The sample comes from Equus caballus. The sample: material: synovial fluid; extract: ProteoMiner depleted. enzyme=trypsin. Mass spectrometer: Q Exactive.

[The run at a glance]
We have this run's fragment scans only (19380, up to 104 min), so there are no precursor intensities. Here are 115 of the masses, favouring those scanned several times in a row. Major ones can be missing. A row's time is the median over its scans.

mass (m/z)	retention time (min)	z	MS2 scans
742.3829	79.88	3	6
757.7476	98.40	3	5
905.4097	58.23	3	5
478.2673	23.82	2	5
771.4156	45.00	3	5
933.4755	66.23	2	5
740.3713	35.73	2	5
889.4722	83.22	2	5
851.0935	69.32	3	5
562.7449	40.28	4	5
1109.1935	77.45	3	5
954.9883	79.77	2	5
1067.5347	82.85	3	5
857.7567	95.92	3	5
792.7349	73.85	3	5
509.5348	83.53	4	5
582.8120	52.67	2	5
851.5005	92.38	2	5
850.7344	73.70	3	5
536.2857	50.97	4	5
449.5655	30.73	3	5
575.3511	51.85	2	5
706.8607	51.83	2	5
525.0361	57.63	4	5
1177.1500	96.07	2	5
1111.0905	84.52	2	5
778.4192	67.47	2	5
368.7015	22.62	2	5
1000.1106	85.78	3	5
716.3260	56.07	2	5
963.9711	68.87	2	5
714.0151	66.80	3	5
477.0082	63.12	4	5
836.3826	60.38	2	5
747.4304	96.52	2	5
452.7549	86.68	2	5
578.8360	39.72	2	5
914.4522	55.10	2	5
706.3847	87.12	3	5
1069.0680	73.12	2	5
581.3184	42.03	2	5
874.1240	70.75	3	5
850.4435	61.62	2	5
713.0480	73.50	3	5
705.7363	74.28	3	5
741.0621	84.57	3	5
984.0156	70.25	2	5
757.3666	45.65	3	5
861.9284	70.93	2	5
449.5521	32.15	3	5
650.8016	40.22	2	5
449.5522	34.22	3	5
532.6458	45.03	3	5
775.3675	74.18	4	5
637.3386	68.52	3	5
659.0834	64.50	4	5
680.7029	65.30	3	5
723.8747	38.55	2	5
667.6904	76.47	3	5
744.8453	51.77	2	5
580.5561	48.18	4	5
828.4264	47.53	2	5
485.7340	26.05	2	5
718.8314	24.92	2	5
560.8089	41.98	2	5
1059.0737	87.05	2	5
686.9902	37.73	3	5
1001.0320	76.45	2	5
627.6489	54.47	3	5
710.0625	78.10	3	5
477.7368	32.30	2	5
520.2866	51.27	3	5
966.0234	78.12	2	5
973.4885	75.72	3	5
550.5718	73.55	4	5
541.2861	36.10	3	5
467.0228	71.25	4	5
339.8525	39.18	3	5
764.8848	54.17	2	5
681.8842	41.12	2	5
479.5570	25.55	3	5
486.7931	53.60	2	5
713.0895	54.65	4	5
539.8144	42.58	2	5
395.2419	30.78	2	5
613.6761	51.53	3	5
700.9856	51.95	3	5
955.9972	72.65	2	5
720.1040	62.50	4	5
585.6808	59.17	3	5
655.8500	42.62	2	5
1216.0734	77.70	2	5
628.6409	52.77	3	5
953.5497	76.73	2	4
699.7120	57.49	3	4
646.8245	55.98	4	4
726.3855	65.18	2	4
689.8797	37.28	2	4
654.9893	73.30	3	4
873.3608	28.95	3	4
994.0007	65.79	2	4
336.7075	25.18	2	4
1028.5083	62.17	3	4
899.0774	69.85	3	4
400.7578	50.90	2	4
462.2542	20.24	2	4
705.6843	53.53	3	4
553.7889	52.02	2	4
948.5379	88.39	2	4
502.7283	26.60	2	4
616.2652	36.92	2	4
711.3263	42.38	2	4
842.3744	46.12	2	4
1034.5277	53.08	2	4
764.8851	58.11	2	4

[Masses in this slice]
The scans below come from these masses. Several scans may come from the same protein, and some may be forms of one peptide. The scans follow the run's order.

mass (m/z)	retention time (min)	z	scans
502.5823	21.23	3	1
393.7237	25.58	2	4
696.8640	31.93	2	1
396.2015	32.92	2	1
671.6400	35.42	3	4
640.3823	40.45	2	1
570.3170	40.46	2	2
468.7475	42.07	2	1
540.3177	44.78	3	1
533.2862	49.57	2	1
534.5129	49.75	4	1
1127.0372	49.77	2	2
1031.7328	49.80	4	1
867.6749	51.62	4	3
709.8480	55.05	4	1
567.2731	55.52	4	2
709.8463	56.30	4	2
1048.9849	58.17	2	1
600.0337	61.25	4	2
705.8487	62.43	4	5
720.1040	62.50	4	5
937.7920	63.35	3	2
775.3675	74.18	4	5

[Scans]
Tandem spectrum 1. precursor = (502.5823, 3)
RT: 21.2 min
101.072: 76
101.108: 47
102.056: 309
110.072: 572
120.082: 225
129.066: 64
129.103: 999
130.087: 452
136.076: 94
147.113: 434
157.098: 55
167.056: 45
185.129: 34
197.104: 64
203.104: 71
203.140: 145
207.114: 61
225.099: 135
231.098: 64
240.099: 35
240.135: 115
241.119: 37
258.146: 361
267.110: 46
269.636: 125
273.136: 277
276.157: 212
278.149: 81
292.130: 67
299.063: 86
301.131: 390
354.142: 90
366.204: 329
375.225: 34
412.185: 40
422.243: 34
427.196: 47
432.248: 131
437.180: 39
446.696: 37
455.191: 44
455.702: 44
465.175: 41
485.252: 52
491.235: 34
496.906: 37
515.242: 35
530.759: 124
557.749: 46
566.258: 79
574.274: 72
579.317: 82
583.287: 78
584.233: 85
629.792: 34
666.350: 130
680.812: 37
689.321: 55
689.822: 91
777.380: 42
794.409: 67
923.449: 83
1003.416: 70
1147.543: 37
Likeliest peptide: KTESHEQSFGVEK (99%)
Protein: Factor VII-activating protease (HABP2, A0A5F5PJC3)
Explained peaks: y(1)-H2O+ = 129.103, imm H = 110.072, y(1)-NH3+ = 130.087, y(1)+ = 147.113, y(2)-H2O+ = 258.146, imm E = 102.056, imm F = 120.082, y(2)+ = 276.157, internal SH = 225.099, y(4)+ = 432.248, y(6)+ = 666.350, y(9)++ = 530.759, y(12)++ iso1 = 689.822, internal ESH = 354.142, y(8)+ = 923.449, y(5)+ = 579.317, b(10)++ = 566.258, b(5)+ = 583.287, imm Q = 101.072, y(10)++ = 574.274, internal TE-CO = 203.104, internal SFG = 292.130, y(7)+ = 794.409, internal TE = 231.098, internal SH-CO = 197.104, y(12)++ = 689.321, internal GV = 157.098, a(1)+ = 101.108, b(10)-NH3++ = 557.749, internal HE = 267.110, internal TESH = 455.191, b(8)-NH3++ = 455.702, y(7)-NH3+ = 777.380, b(7)-NH3++ = 412.185, prec-NH3+++ = 496.906, y(12)-NH3++ = 680.812, y(10)+ = 1147.543, y(11)-H2O++ = 629.792, y(3)+ = 375.225

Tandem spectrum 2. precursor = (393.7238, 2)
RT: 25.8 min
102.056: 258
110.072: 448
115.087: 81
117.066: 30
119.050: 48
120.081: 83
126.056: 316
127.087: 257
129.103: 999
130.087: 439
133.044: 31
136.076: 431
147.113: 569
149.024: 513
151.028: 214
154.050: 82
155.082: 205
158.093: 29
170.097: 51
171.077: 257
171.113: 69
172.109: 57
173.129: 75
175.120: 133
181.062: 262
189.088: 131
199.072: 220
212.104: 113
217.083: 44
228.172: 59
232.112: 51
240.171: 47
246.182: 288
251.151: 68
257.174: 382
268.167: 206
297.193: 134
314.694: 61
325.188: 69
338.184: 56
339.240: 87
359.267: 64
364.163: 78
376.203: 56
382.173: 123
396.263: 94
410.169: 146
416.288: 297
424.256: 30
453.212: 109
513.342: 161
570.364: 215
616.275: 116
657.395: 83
Likeliest peptide: ESGPGLVK (99%)
Protein: Immunoglobulin heavy constant mu (IGHM, H9GZQ9)
Explained peaks: y(1)-H2O+ = 129.103, y(1)+ = 147.113, y(1)-NH3+ = 130.087, y(5)++ = 257.174, y(4)+ = 416.288, y(2)+ = 246.182, a(1)+ = 102.056, b(2)-H2O+ = 199.072, y(6)+ = 570.364, internal PGL = 268.167, y(5)+ = 513.342, b(5)-H2O+ = 410.169, a(2)+ = 189.088, internal GPG = 212.104, y(7)+ = 657.395, internal GPGL = 325.188, y(3)+ = 359.267, y(2)-H2O+ = 228.172, b(2)+ = 217.083

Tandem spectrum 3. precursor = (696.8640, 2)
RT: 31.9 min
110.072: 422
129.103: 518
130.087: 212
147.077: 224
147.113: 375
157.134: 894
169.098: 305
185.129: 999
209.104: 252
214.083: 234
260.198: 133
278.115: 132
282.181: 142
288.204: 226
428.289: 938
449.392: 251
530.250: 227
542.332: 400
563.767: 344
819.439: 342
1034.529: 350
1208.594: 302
Likeliest peptide: IASSGSANYNPALK (99%)
Protein: Immunoglobulin heavy constant mu (IGHM, H9GZQ9)
Explained peaks: b(2)+ = 185.129, y(4)+ = 428.289, a(2)+ = 157.134, y(1)-H2O+ = 129.103, y(5)+ = 542.332, y(1)+ = 147.113, y(10)+ = 1034.529, y(7)+ = 819.439, internal PA = 169.098, y(12)+ = 1208.594, y(1)-NH3+ = 130.087, internal PAL = 282.181, y(2)+ = 260.198, internal NY = 278.115

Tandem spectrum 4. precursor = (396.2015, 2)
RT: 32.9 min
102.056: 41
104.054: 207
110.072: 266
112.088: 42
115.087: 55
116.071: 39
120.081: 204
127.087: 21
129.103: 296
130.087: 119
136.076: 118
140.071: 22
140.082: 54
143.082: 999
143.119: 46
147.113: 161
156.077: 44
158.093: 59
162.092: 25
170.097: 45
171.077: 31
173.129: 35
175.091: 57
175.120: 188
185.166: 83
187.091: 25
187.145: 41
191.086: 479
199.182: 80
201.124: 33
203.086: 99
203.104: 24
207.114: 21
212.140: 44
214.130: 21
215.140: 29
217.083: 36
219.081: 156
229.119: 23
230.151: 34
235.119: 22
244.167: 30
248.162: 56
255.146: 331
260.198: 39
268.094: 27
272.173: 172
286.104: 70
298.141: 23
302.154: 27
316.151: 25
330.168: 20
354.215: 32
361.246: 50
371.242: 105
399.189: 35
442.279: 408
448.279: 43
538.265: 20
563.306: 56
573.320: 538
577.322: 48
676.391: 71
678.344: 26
Likeliest peptide: SMMAVPR (99%)
Protein: Immunoglobulin heavy constant mu (IGHM, H9GZQ9)
Explained peaks: y(5)+ = 573.320, a(2)+ = 191.086, y(4)+ = 442.279, y(2)-NH3+ = 255.146, imm M = 104.054, y(1)+ = 175.120, y(2)+ = 272.173, b(2)+ = 219.081, y(3)+ = 371.242, internal MA = 203.086, y(1)-NH3+ = 158.093, internal MA-CO = 175.091, imm R-NH3 = 112.088, y(3)-NH3+ = 354.215, internal MAV = 302.154

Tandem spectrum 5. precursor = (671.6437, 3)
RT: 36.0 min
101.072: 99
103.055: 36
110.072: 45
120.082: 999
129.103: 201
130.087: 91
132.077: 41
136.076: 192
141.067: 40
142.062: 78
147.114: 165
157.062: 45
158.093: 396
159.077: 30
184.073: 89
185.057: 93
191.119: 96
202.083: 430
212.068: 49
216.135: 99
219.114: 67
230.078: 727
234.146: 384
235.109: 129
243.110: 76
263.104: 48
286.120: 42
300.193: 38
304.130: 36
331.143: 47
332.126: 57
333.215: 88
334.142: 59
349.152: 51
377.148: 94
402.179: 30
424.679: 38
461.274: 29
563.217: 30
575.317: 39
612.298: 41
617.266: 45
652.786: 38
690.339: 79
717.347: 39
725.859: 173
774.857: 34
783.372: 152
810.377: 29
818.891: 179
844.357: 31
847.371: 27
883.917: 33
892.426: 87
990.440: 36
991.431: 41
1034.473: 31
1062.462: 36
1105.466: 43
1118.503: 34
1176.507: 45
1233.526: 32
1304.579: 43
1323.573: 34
Likeliest peptide: (+57.02)-GDFADAGNRDNTFNQVSK (70%) or something unlisted (30%)
Protein: Fibrinogen alpha chain (FGA, A0A3Q2HTG2), if the peptide is right
Explained peaks: imm F = 120.082, b(2)+ = 230.078, a(2)+ = 202.083, y(2)+ = 234.146, y(1)-H2O+ = 129.103, y(15)++ = 818.891, y(13)++ = 725.859, y(1)+ = 147.114, y(14)++ = 783.372, internal DF-CO = 235.109, imm Q = 101.072, y(2)-H2O+ = 216.135, internal FA-CO = 191.119, b(3)+ = 377.148, y(1)-NH3+ = 130.087, y(3)+ = 333.215, y(16)++ = 892.426, y(12)++ = 690.339, internal NQ = 243.110, internal FA = 219.114, internal DFA = 334.142, a(3)+ = 349.152, b(2)-H2O+ = 212.068, internal DF = 263.104, y(13)-NH3++ = 717.347, y(5)+ = 575.317, y(14)-NH3++ = 774.857, y(16)-NH3++ = 883.917, b(5)+ = 563.217, y(4)+ = 461.274, y(15)-NH3++ = 810.377

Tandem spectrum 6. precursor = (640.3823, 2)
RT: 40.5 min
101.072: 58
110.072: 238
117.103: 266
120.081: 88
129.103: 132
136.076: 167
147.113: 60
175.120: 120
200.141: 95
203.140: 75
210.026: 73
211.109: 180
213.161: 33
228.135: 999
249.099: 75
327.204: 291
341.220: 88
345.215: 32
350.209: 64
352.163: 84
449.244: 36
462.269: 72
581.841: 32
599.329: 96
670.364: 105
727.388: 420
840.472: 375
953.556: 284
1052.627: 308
Likeliest peptide: VQVLLGAHSLSR (99%)
Protein: Complement factor D (A0A3Q2LBP6)
Explained peaks: b(2)+ = 228.135, y(7)+ = 727.388, y(8)+ = 840.472, y(10)+ = 1052.627, b(3)+ = 327.204, y(9)+ = 953.556, imm H = 110.072, b(2)-NH3+ = 211.109, y(1)+ = 175.120, y(6)+ = 670.364, y(5)+ = 599.329, a(2)+ = 200.141, internal QVL = 341.220, y(4)+ = 462.269, imm Q = 101.072, internal VL = 213.161, y(11)-H2O++ = 581.841

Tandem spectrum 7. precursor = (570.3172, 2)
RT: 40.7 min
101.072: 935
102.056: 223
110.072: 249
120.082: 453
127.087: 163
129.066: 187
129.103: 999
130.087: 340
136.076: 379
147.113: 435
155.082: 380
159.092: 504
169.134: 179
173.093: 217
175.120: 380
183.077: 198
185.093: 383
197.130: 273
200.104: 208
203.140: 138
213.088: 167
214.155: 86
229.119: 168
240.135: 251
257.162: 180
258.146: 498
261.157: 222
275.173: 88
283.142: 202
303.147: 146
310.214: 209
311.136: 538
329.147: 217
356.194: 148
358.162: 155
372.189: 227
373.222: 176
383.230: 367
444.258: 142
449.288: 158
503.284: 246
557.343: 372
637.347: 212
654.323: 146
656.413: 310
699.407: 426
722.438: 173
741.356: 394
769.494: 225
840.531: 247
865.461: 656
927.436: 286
Likeliest peptide: no peptide assigned

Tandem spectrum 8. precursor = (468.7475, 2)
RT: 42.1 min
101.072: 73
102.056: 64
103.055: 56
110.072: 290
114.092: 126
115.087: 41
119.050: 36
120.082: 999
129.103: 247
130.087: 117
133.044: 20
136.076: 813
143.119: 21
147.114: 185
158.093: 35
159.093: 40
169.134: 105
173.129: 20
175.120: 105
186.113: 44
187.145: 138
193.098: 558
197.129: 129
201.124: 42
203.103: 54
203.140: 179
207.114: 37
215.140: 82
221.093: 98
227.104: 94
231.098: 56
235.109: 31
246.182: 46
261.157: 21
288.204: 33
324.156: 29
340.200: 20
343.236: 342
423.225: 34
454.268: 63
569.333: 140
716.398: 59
Likeliest peptide: GYFPEPVK (99%)
Protein: Immunoglobulin heavy constant mu (IGHM, A0A3Q2I9S7)
Explained peaks: imm F = 120.082, imm Y = 136.076, a(2)+ = 193.098, y(3)+ = 343.236, y(1)-H2O+ = 129.103, y(1)+ = 147.114, y(5)+ = 569.333, internal PV = 197.129, y(1)-NH3+ = 130.087, internal PV-CO = 169.134, b(2)+ = 221.093, internal PE = 227.104, imm E = 102.056, y(4)-H2O+ = 454.268, y(6)+ = 716.398, y(2)+ = 246.182, internal PEPV = 423.225, internal PEP = 324.156

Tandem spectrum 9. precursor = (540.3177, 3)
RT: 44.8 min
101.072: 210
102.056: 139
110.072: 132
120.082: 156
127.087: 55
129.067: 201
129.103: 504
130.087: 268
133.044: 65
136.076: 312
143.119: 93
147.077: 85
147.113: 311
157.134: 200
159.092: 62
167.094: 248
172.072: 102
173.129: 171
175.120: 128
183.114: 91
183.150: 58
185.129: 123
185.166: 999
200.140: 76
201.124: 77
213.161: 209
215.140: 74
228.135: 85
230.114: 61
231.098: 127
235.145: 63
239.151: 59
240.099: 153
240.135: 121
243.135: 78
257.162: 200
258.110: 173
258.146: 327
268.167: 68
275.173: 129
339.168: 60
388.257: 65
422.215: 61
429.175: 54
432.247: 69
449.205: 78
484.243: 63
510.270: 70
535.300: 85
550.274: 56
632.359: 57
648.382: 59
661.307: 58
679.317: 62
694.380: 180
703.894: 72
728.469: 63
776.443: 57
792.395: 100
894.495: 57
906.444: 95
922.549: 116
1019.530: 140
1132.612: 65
Likeliest peptide: VIEQVQH(+57.02)INLLQK (90%)
Protein: Fibrinogen alpha chain (FGA, A0A3Q2HTG2)
Explained peaks: a(2)+ = 185.166, y(1)-H2O+ = 129.103, y(2)-NH3+ = 258.146, y(1)+ = 147.113, y(1)-NH3+ = 130.087, imm Q = 101.072, b(2)+ = 213.161, y(2)-H2O+ = 257.162, imm E = 102.056, imm H = 110.072, y(2)+ = 275.173, y(7)+ = 922.549, internal VQH(+57.02)I = 535.300, y(11)++ = 703.894, y(3)+ = 388.257, y(6)+ = 728.469, internal VQH(+57.02) = 422.215, internal QVQH(+57.02) = 550.274

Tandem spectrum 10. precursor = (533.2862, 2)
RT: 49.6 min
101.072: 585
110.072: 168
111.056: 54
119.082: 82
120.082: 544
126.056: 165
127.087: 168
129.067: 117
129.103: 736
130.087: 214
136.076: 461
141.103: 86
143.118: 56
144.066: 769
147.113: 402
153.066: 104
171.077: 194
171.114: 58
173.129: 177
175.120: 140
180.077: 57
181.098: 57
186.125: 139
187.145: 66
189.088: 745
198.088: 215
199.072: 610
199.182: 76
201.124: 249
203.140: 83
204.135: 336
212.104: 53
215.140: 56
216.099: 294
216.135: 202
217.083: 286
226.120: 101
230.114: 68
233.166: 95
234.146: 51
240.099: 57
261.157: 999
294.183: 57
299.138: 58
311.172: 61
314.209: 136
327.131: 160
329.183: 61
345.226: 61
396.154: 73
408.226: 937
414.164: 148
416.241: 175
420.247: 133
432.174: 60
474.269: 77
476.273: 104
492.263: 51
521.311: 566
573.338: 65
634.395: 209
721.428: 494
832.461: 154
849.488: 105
Likeliest peptide: DTQSILFGGK (99%)
Protein: Serpin family A member 3 (SERPINA3, F6ZLR1)
Explained peaks: y(3)+ = 261.157, y(4)+ = 408.226, a(2)+ = 189.088, y(1)-H2O+ = 129.103, b(2)-H2O+ = 199.072, imm Q = 101.072, y(5)+ = 521.311, imm F = 120.082, y(7)+ = 721.428, y(1)+ = 147.113, y(2)+ = 204.135, internal QS = 216.099, b(2)+ = 217.083, internal SI = 201.124, internal QS-H2O = 198.088, y(1)-NH3+ = 130.087, y(6)+ = 634.395, internal SI-CO = 173.129, y(8)-H2O++ = 416.241, b(3)-H2O+ = 327.131, y(8)-NH3+ = 832.461, b(4)-H2O+ = 414.164, y(2)-H2O+ = 186.125, internal SIL = 314.209, y(8)+ = 849.488, internal TQ = 230.114, internal QSI-H2O = 311.172, internal QSI = 329.183, b(4)+ = 432.174, internal TQ-H2O = 212.104

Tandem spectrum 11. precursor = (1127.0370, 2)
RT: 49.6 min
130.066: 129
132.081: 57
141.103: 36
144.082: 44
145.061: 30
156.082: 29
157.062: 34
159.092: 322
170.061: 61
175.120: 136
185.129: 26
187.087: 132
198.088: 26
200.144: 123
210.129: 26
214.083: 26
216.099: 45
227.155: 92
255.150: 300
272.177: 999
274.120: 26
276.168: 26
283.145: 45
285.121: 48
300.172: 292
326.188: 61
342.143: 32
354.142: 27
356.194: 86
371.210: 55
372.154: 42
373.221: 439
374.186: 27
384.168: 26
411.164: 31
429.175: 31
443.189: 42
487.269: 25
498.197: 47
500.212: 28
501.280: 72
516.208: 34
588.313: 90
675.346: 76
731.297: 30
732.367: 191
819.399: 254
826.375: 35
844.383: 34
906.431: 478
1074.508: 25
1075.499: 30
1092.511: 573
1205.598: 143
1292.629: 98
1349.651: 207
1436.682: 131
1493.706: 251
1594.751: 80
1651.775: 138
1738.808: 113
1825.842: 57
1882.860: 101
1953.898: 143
Likeliest peptide: WIAGSSGTGSGSIWSSGSSQPTR (99%)
Protein: Fibrinogen alpha chain (FGA, A0A3Q2HTG2)
Explained peaks: a(2)+ = 272.177, y(10)+ = 1092.511, y(9)+ = 906.431, y(3)+ = 373.221, imm W = 159.092, b(2)+ = 300.172, y(8)+ = 819.399, y(15)+ = 1493.706, y(13)+ = 1349.651, y(7)+ = 732.367, y(11)+ = 1205.598, y(21)+ = 1953.898, y(17)+ = 1651.775, y(1)+ = 175.120, y(14)+ = 1436.682, y(18)+ = 1738.808, y(20)+ = 1882.860, y(12)+ = 1292.629, y(5)+ = 588.313, y(3)-NH3+ = 356.194, y(16)+ = 1594.751, y(6)+ = 675.346, y(4)+ = 501.280, y(19)+ = 1825.842, b(3)+ = 371.210, internal SQ = 216.099, internal GS = 145.061, internal IA = 185.129, y(2)+ = 276.168, internal WS = 274.120, internal SQ-H2O = 198.088, y(10)-H2O+ = 1074.508

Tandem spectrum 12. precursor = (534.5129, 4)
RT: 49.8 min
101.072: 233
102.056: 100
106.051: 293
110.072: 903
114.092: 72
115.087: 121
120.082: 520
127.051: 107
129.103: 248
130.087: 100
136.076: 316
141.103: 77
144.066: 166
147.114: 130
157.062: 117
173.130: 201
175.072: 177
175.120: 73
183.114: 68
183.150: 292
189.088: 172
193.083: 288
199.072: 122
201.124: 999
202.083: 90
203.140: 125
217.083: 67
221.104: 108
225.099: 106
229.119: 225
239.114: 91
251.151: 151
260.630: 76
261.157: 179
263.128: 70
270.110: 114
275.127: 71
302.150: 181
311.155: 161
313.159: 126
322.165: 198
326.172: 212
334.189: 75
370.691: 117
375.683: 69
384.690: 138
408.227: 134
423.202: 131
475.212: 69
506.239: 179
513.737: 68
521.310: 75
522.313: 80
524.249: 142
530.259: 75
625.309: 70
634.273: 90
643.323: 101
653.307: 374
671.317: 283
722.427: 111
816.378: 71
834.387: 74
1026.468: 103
Likeliest peptide: GDIHTFPLDLSNSAHHSLSS (90%)
Protein: Immunoglobulin heavy constant mu (IGHM, H9GZQ9)
Explained peaks: imm H = 110.072, imm F = 120.082, b(6)-H2O+ = 653.307, y(1)+ = 106.051, y(2)+ = 193.083, b(6)+ = 671.317, internal PLD = 326.172, b(5)-H2O+ = 506.239, y(2)-H2O+ = 175.072, b(5)+ = 524.249, b(7)++ = 384.690, b(4)+ = 423.202, y(10)+ = 1026.468, a(6)+ = 643.323, y(5)+ = 530.259, b(7)-H2O++ = 375.683, y(10)++ = 513.737

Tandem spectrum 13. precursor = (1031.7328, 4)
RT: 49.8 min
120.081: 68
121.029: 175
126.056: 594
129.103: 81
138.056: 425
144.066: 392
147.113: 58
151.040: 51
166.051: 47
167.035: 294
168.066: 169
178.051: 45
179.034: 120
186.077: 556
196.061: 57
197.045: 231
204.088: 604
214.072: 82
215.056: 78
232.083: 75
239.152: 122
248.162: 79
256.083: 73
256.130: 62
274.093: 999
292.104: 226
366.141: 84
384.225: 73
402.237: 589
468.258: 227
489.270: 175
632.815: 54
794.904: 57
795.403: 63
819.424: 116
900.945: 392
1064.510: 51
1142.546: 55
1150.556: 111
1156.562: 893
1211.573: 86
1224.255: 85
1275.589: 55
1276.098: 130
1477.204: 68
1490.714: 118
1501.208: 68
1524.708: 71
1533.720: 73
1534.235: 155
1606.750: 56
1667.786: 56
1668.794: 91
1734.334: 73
Likeliest peptide: no peptide assigned

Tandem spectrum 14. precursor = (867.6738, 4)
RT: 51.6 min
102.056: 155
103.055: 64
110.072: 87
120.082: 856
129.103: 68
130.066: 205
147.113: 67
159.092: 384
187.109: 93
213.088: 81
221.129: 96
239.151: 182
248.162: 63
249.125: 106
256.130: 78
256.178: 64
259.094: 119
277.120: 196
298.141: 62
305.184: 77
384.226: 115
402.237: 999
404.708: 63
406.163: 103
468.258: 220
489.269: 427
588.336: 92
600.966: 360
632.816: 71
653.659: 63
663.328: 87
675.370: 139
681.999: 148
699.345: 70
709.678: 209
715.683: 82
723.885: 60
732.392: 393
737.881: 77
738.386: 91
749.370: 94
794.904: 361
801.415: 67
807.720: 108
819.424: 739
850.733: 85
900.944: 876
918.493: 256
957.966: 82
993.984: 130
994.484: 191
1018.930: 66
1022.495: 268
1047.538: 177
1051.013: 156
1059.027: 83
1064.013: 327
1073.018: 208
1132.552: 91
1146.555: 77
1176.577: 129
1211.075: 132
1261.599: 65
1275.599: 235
Likeliest peptide: VRPDSSGHGNTRPINPDWGTFEEVSGSVSPGTK (99%)
Protein: Fibrinogen alpha chain (FGA, A0A3Q2HTG2)
Explained peaks: y(4)+ = 402.237, b(17)++ = 900.944, imm F = 120.082, y(9)+ = 819.424, y(5)+ = 489.269, y(8)+ = 732.392, imm W = 159.092, b(15)++ = 794.904, b(17)+++ = 600.966, b(20)-H2O++ = 1064.013, b(19)++ = 1022.495, y(10)+ = 918.493, b(23)++ = 1275.599, b(4)+ = 468.258, b(20)++ = 1073.018, internal FE = 277.120, b(18)++ iso1 = 994.484, b(2)-NH3+ = 239.151, y(11)+ = 1047.538, imm E = 102.056, b(19)+++ = 681.999, y(7)+ = 675.370, b(22)++ = 1211.075, b(18)++ = 993.984, y(12)+ = 1176.577, internal EE = 259.094, y(4)-H2O+ = 384.226, b(22)+++ = 807.720, internal TF = 249.125, internal FEE = 406.163, internal TF-CO = 221.129, internal VS = 187.109, y(6)+ = 588.336, b(14)++ iso1 = 738.386, imm H = 110.072, b(23)+++ = 850.733, b(20)+++ = 715.683, internal PD = 213.088, internal PGT = 256.130, b(21)++ = 1146.555, y(3)+ = 305.184, b(14)++ = 737.881, b(12)++ = 632.816, b(7)+ = 699.345, y(1)-H2O+ = 129.103, y(1)+ = 147.113, y(9)-H2O+ = 801.415, b(2)+ = 256.178, y(2)+ = 248.162

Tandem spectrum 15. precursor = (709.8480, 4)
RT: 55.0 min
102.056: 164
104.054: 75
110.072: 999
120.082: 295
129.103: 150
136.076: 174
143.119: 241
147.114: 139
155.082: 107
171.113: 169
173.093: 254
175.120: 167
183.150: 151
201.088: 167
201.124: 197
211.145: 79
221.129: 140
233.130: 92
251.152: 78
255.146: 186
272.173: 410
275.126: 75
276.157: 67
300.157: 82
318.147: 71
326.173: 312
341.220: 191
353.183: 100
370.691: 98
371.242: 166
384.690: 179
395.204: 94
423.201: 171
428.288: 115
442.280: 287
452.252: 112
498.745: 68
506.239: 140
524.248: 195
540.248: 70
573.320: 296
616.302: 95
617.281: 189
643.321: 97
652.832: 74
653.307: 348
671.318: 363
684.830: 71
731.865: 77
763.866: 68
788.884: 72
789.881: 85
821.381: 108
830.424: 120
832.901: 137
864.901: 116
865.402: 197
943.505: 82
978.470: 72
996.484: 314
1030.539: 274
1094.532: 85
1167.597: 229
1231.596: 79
Relative to scan 12, the neutral mass is about 701.34 Da heavier. Shared peaks include scan 12's b(4)+, b(5)+, b(6)+ and b(7)++. Shifted by that mass: scan 12's y(5)+ to 1231.596 (y(11)+ here).
Likeliest peptide: GDIHTFPLDLSNSAHHSLSSM(+15.99)MAVPR (95%)
Protein: Immunoglobulin heavy constant mu (IGHM, H9GZQ9)
Explained peaks: imm H = 110.072, y(2)+ = 272.173, b(6)+ = 671.318, b(6)-H2O+ = 653.307, b(9)+ = 996.484, internal PLD = 326.173, y(5)+ = 573.320, imm F = 120.082, y(4)+ = 442.280, y(10)-CH4SO+ = 1030.539, internal AV-CO = 143.119, y(11)-CH4SO+ = 1167.597, internal LS = 201.124, b(5)+ = 524.248, y(2)-NH3+ = 255.146, b(7)++ = 384.690, b(4)+ = 423.201, internal AV = 171.113, y(1)+ = 175.120, y(3)+ = 371.242, internal PL-CO = 183.150, b(5)-H2O+ = 506.239, y(8)-CH4SO+ = 830.424, a(6)+ = 643.321, y(11)++ = 616.302, a(4)+ = 395.204, y(10)+ = 1094.532, y(9)-CH4SO+ = 943.505, internal PL = 211.145, y(11)+ = 1231.596, internal IH = 251.152, y(14)-CH4SO++ = 731.865, imm M = 104.054, internal HH = 275.126, y(12)-CH4SO++ = 652.832, y(18)++ = 978.470, y(12)++ = 684.830, y(14)++ = 763.866, b(9)++ = 498.745

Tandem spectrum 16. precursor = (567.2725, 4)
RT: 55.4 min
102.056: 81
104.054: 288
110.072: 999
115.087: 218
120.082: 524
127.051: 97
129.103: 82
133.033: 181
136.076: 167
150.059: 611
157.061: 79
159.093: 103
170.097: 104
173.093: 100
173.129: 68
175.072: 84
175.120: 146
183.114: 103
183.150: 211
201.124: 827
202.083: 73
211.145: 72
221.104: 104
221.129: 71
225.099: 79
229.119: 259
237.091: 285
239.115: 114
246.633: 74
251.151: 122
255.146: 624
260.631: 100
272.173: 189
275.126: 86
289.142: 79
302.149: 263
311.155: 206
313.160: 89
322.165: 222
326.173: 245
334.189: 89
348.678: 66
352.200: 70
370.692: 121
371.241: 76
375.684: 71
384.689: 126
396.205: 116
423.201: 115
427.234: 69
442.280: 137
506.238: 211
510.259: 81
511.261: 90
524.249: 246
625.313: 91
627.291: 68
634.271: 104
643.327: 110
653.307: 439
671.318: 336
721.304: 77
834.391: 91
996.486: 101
Compared with scan 12, this peptide measures about 131.04 Da heavier. Recurring here: scan 12's b(4)+, b(5)+, b(6)+ and b(7)++. Moved by the same mass: scan 12's y(1)+ to 237.091 (y(2)+ here).
Likeliest peptide: GDIHTFPLDLSNSAHHSLSSM (85%) or something unlisted (15%)
Protein: Immunoglobulin heavy constant mu (IGHM, H9GZQ9)
Explained peaks: imm H = 110.072, y(1)+ = 150.059, imm F = 120.082, b(6)-H2O+ = 653.307, b(6)+ = 671.318, imm M = 104.054, y(2)+ = 237.091, b(5)+ = 524.249, internal PLD = 326.173, b(5)-H2O+ = 506.238, b(7)++ = 384.689, b(4)+ = 423.201, a(6)+ = 643.327, b(9)+ = 996.486, internal IHT-H2O = 334.189, b(7)-H2O++ = 375.684, internal IHT = 352.200, y(12)-NH3++ = 627.291

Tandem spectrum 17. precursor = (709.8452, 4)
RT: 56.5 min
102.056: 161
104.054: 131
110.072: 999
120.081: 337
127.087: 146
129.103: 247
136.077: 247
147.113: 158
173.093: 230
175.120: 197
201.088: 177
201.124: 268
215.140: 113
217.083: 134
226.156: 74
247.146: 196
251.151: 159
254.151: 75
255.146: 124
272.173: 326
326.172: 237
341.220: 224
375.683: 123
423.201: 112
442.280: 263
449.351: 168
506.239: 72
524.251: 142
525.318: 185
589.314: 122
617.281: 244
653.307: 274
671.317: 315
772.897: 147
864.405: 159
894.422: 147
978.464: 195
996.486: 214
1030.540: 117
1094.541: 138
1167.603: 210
The same precursor as scan 15. A modification may sit on another residue here, which would move the fragments between the two sites. Shared peaks include that scan's b(5)+, b(6)+, b(9)+, y(1)+, y(2)+, y(4)+, y(10)+ and y(18)++.
Likeliest peptide: GDIHTFPLDLSNSAHHSLSSMM(+15.99)AVPR (80%) or GDIHTFPLDLSNSAHHSLSSM(+15.99)MAVPR (10%)
Protein: Immunoglobulin heavy constant mu (IGHM, H9GZQ9)
Explained peaks for the leading candidate: imm H = 110.072, imm F = 120.081, y(2)+ = 272.173, b(6)+ = 671.317, b(6)-H2O+ = 653.307, internal LS = 201.124, y(4)+ = 442.280, internal PLD = 326.172, b(9)+ = 996.486, y(11)-CH4SO+ = 1167.603, y(1)+ = 175.120, y(18)++ = 978.464, y(5)-CH4SO+ = 525.318, internal IH = 251.151, y(16)++ = 864.405, y(8)+ = 894.422, b(5)+ = 524.251, y(10)+ = 1094.541, imm M = 104.054, y(2)-NH3+ = 255.146, b(7)-H2O++ = 375.683, y(5)+ = 589.314, y(10)-CH4SO+ = 1030.540, b(4)+ = 423.201, b(5)-H2O+ = 506.239

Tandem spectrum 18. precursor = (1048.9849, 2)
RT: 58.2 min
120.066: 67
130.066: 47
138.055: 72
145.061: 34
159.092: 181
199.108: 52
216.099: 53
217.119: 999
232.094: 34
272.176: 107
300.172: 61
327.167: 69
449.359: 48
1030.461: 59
Against scan 11, this peptide measures about 156.10 Da lighter. The peaks in common include scan 11's b(2)+. Shifted by that mass: scan 11's y(2)+ to 120.066 (y(1)+ here), y(3)+ to 217.119 (y(2)+ here).
Likeliest peptide: WIAGSSGTGSGSIWSSGSSQPT (60%) or something unlisted (40%)
Protein: Fibrinogen alpha chain (FGA, A0A3Q2HTG2), if the peptide is right
Explained peaks: y(2)+ = 217.119, imm W = 159.092, a(2)+ = 272.176, y(3)-H2O+ = 327.167, y(1)+ = 120.066, b(2)+ = 300.172, b(12)-H2O+ = 1030.461, internal SQ = 216.099, y(2)-H2O+ = 199.108, internal GSS = 232.094, internal GS = 145.061

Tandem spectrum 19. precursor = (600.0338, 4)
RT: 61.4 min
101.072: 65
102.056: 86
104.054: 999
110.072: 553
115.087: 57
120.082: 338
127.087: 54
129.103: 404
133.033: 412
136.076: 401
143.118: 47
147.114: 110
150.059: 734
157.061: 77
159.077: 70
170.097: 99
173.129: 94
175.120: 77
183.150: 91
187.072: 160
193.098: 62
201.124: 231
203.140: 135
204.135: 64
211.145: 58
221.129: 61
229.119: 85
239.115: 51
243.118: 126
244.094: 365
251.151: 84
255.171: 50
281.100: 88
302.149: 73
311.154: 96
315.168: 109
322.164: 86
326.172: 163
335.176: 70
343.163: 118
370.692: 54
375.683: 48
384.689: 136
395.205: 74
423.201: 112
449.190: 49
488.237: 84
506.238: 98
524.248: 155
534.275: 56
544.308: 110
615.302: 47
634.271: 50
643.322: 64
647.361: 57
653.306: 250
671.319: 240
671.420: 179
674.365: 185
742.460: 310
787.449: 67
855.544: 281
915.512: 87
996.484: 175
Against scan 16, the neutral mass is about 131.05 Da heavier. The peaks in common include that scan's b(4)+, b(5)+, b(6)+, b(7)++, b(9)+ and y(1)+.
Likeliest peptide: GDIHTFPLDLSNSAHHSLSSMM (90%)
Protein: Immunoglobulin heavy constant mu (IGHM, H9GZQ9)
Explained peaks: imm M = 104.054, y(1)+ = 150.059, imm H = 110.072, imm F = 120.082, b(6)-H2O+ = 653.306, b(6)+ = 671.319, b(9)+ = 996.484, internal PLD = 326.172, b(5)+ = 524.248, b(7)++ = 384.689, b(4)+ = 423.201, internal LSN = 315.168, b(5)-H2O+ = 506.238, y(2)+ = 281.100, a(4)+ = 395.205, a(6)+ = 643.322, b(7)-H2O++ = 375.683

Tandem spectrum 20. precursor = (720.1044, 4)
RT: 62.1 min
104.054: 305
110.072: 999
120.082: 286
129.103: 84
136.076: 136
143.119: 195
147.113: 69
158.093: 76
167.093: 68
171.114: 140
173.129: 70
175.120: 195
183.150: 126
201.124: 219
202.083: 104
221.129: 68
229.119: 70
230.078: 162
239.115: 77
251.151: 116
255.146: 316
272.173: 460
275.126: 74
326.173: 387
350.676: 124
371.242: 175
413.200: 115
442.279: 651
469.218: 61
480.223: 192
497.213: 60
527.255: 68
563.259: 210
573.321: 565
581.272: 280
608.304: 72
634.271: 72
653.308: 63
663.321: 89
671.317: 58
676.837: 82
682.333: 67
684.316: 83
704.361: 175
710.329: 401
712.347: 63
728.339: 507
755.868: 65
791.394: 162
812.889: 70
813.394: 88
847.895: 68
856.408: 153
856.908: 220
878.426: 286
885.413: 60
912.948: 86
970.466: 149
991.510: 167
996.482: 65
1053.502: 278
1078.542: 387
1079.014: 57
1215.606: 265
Relative to scan 15, this peptide measures about 41.03 Da heavier. Recurring here: scan 15's y(1)+, y(2)+, y(3)+, y(4)+ and y(5)+.
Likeliest peptide: (+57.02)-GDIHTFPLDLSNSAHHSLSSMMAVPR (75%) or something unlisted (25%)
Protein: Immunoglobulin heavy constant mu (IGHM, H9GZQ9), if the peptide is right
Explained peaks: imm H = 110.072, y(4)+ = 442.279, y(5)+ = 573.321, b(6)+ = 728.339, y(2)+ = 272.173, b(6)-H2O+ = 710.329, internal PLD = 326.173, y(10)+ = 1078.542, y(2)-NH3+ = 255.146, imm M = 104.054, y(8)+ = 878.426, imm F = 120.082, b(5)+ = 581.272, b(9)+ = 1053.502, y(11)+ = 1215.606, y(16)++ iso1 = 856.908, internal LS = 201.124, b(5)-H2O+ = 563.259, y(1)+ = 175.120, internal AV-CO = 143.119, b(4)+ = 480.223, y(3)+ = 371.242, y(6)+ = 704.361, y(9)+ = 991.510, y(7)+ = 791.394, b(2)+ = 230.078, y(16)++ = 856.408, y(18)++ = 970.466, internal AV = 171.114, internal IH = 251.151, b(7)++ = 413.200, a(2)+ = 202.083, y(15)++ iso1 = 813.394, y(17)++ = 912.948, y(12)++ = 676.837, internal HT = 239.115, y(1)-NH3+ = 158.093, internal HH = 275.126, y(11)++ = 608.304, internal LS-CO = 173.129, internal DI = 229.119, y(15)++ = 812.889, b(9)++ = 527.255, y(16)-NH3++ = 847.895, y(14)++ = 755.868, y(13)++ = 712.347, b(20)-NH3++ = 1079.014

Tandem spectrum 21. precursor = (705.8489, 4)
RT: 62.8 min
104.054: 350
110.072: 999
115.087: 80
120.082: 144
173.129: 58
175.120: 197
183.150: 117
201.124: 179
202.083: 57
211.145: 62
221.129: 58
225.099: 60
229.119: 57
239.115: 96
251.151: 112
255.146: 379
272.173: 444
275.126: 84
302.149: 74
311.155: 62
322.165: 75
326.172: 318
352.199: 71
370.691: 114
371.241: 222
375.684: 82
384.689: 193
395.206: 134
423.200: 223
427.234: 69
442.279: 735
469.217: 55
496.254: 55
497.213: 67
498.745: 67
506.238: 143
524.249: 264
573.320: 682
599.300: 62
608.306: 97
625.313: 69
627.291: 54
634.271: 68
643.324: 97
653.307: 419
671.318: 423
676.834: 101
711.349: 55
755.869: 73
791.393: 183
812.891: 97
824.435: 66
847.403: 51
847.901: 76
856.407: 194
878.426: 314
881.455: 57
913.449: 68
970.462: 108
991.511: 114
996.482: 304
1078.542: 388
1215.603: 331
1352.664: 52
Relative to scan 15, this peptide measures about 16.00 Da lighter. The peaks in common include that scan's b(7)++, b(9)+, b(9)++, y(1)+, y(2)+, y(3)+, y(4)+ and y(5)+. Moved by the same mass, divided by the ion's charge: that scan's y(10)+ to 1078.542, y(11)+ to 1215.603, y(11)++ to 608.306, y(12)++ to 676.834, y(14)++ to 755.869.
Likeliest peptide: GDIHTFPLDLSNSAHHSLSSMMAVPR (99%)
Protein: Immunoglobulin heavy constant mu (IGHM, H9GZQ9)
Explained peaks: imm H = 110.072, y(4)+ = 442.279, y(5)+ = 573.320, y(2)+ = 272.173, b(6)+ = 671.318, b(6)-H2O+ = 653.307, y(10)+ = 1078.542, y(2)-NH3+ = 255.146, imm M = 104.054, y(11)+ = 1215.603, internal PLD = 326.172, y(8)+ = 878.426, b(9)+ = 996.482, b(5)+ = 524.249, b(4)+ = 423.200, y(3)+ = 371.241, y(1)+ = 175.120, y(16)++ = 856.407, b(7)++ = 384.689, y(7)+ = 791.393, internal LS = 201.124, imm F = 120.082, b(5)-H2O+ = 506.238, a(4)+ = 395.206, internal PL-CO = 183.150, y(9)+ = 991.511, internal IH = 251.151, y(18)++ = 970.462, y(12)++ = 676.834, a(6)+ = 643.324, y(15)++ = 812.891, y(11)++ = 608.306, internal HT = 239.115, internal HH = 275.126, b(7)-H2O++ = 375.684, y(16)-NH3++ = 847.901, y(14)++ = 755.869, internal IHT = 352.199, b(9)++ = 498.745, internal PL = 211.145, y(11)-H2O++ = 599.300, internal HS = 225.099, internal LS-CO = 173.129, internal SN = 202.083, b(8)+ = 881.455, internal DI = 229.119, y(9)++ = 496.254, y(12)+ = 1352.664, y(16)-H2O++ = 847.403

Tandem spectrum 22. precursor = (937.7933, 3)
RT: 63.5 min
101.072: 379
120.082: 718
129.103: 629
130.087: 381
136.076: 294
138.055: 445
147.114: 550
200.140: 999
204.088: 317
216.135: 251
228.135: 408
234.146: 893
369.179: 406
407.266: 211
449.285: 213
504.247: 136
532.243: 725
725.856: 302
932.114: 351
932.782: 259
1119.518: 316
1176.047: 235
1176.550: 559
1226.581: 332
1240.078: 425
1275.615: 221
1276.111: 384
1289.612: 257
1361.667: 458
Likeliest peptide: NIMEVLRGDFADAGNRDNTFNQVSK (90%)
Protein: Fibrinogen alpha chain (FGA, A0A3Q2HTG2)
Explained peaks: a(2)+ = 200.140, y(2)+ = 234.146, imm F = 120.082, y(1)-H2O+ = 129.103, b(21)++ iso1 = 1176.550, y(1)+ = 147.114, b(12)+ = 1361.667, b(22)++ = 1240.078, b(2)+ = 228.135, y(1)-NH3+ = 130.087, imm Q = 101.072, prec-NH3+++ = 932.114, y(13)++ = 725.856, b(23)++ = 1289.612, y(2)-H2O+ = 216.135, b(21)++ = 1176.047

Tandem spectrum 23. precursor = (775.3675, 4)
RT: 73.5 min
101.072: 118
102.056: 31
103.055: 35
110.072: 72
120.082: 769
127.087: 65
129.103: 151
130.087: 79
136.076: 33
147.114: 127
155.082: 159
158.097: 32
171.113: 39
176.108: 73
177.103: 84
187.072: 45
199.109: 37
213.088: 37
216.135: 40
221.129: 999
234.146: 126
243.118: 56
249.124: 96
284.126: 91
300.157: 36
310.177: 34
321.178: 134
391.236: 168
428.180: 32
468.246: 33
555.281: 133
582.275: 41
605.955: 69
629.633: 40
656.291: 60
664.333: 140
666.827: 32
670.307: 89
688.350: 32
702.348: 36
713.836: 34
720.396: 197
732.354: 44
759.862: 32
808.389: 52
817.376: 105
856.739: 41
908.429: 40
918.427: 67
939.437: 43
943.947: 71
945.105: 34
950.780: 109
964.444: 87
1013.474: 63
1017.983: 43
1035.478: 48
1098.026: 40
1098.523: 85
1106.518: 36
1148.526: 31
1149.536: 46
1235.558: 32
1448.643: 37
Likeliest peptide: TFPGEGSLDGLFHRHPDEAAFFDSFSSK (99%)
Protein: Fibrinogen alpha chain (FGA, A0A3Q2HTG2)
Explained peaks: a(2)+ = 221.129, imm F = 120.082, internal PG = 155.082, y(1)-H2O+ = 129.103, y(3)+ = 321.178, y(5)+ = 555.281, y(1)+ = 147.114, y(2)+ = 234.146, y(26)+++ = 950.780, y(7)+ = 817.376, b(2)+ = 249.124, internal PGE = 284.126, y(6)+ = 670.307, y(8)+ = 964.444, y(19)++ iso1 = 1098.523, y(1)-NH3+ = 130.087, imm H = 110.072, y(25)+++ = 918.427, internal PG-CO = 127.087, y(21)+++ = 808.389, y(9)+ = 1035.478, internal GE = 187.072, y(19)+++ = 732.354, y(16)++ = 939.437, y(2)-H2O+ = 216.135, y(19)++ = 1098.026, internal GL = 171.113, internal PD = 213.088, y(10)+ = 1106.518, y(4)+ = 468.246, internal PGEGS = 428.180, y(11)+ = 1235.558, imm E = 102.056

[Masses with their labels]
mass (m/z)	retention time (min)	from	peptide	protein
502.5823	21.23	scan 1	KTESHEQSFGVEK	HABP2
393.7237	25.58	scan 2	ESGPGLVK	IGHM
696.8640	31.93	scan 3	IASSGSANYNPALK	IGHM
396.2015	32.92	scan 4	SMMAVPR	IGHM
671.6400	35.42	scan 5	(+57.02)-GDFADAGNRDNTFNQVSK (uncertain)	FGA, if the peptide is right
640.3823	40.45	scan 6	VQVLLGAHSLSR	Complement factor D (A0A3Q2LBP6)
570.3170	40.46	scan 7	unknown	-
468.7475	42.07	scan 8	GYFPEPVK	IGHM
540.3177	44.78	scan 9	VIEQVQH(+57.02)INLLQK	FGA
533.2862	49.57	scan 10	DTQSILFGGK	SERPINA3
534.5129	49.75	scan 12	GDIHTFPLDLSNSAHHSLSS	IGHM
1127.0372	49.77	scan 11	WIAGSSGTGSGSIWSSGSSQPTR	FGA
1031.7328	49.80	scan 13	unknown	-
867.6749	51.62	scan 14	VRPDSSGHGNTRPINPDWGTFEEVSGSVSPGTK	FGA
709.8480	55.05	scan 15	GDIHTFPLDLSNSAHHSLSSM(+15.99)MAVPR	IGHM
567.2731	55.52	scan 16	GDIHTFPLDLSNSAHHSLSSM	IGHM
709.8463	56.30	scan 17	GDIHTFPLDLSNSAHHSLSSMM(+15.99)AVPR (site uncertain)	IGHM
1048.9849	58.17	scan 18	WIAGSSGTGSGSIWSSGSSQPT (uncertain)	FGA, if the peptide is right
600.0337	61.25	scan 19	GDIHTFPLDLSNSAHHSLSSMM	IGHM
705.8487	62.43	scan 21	GDIHTFPLDLSNSAHHSLSSMMAVPR	IGHM
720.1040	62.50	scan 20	(+57.02)-GDIHTFPLDLSNSAHHSLSSMMAVPR (uncertain)	IGHM, if the peptide is right
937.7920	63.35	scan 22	NIMEVLRGDFADAGNRDNTFNQVSK	FGA
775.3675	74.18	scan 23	TFPGEGSLDGLFHRHPDEAAFFDSFSSK	FGA

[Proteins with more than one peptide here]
- Scans 2, 3, 4, 12, 15, 16, 17, 19 and 21: 7 peptides of Immunoglobulin heavy constant mu (IGHM, H9GZQ9). These scans cover residues 25-32, 70-83 and 177-202 of its 525 residues. Scan 20 may belong here too.
- Scans 9, 11, 14, 22 and 23: 5 peptides of Fibrinogen alpha chain (FGA, A0A3Q2HTG2). These scans cover residues 105-129, 142-154, 476-531 and 608-635 of its 733 residues. Scans 5 and 18 may belong here too.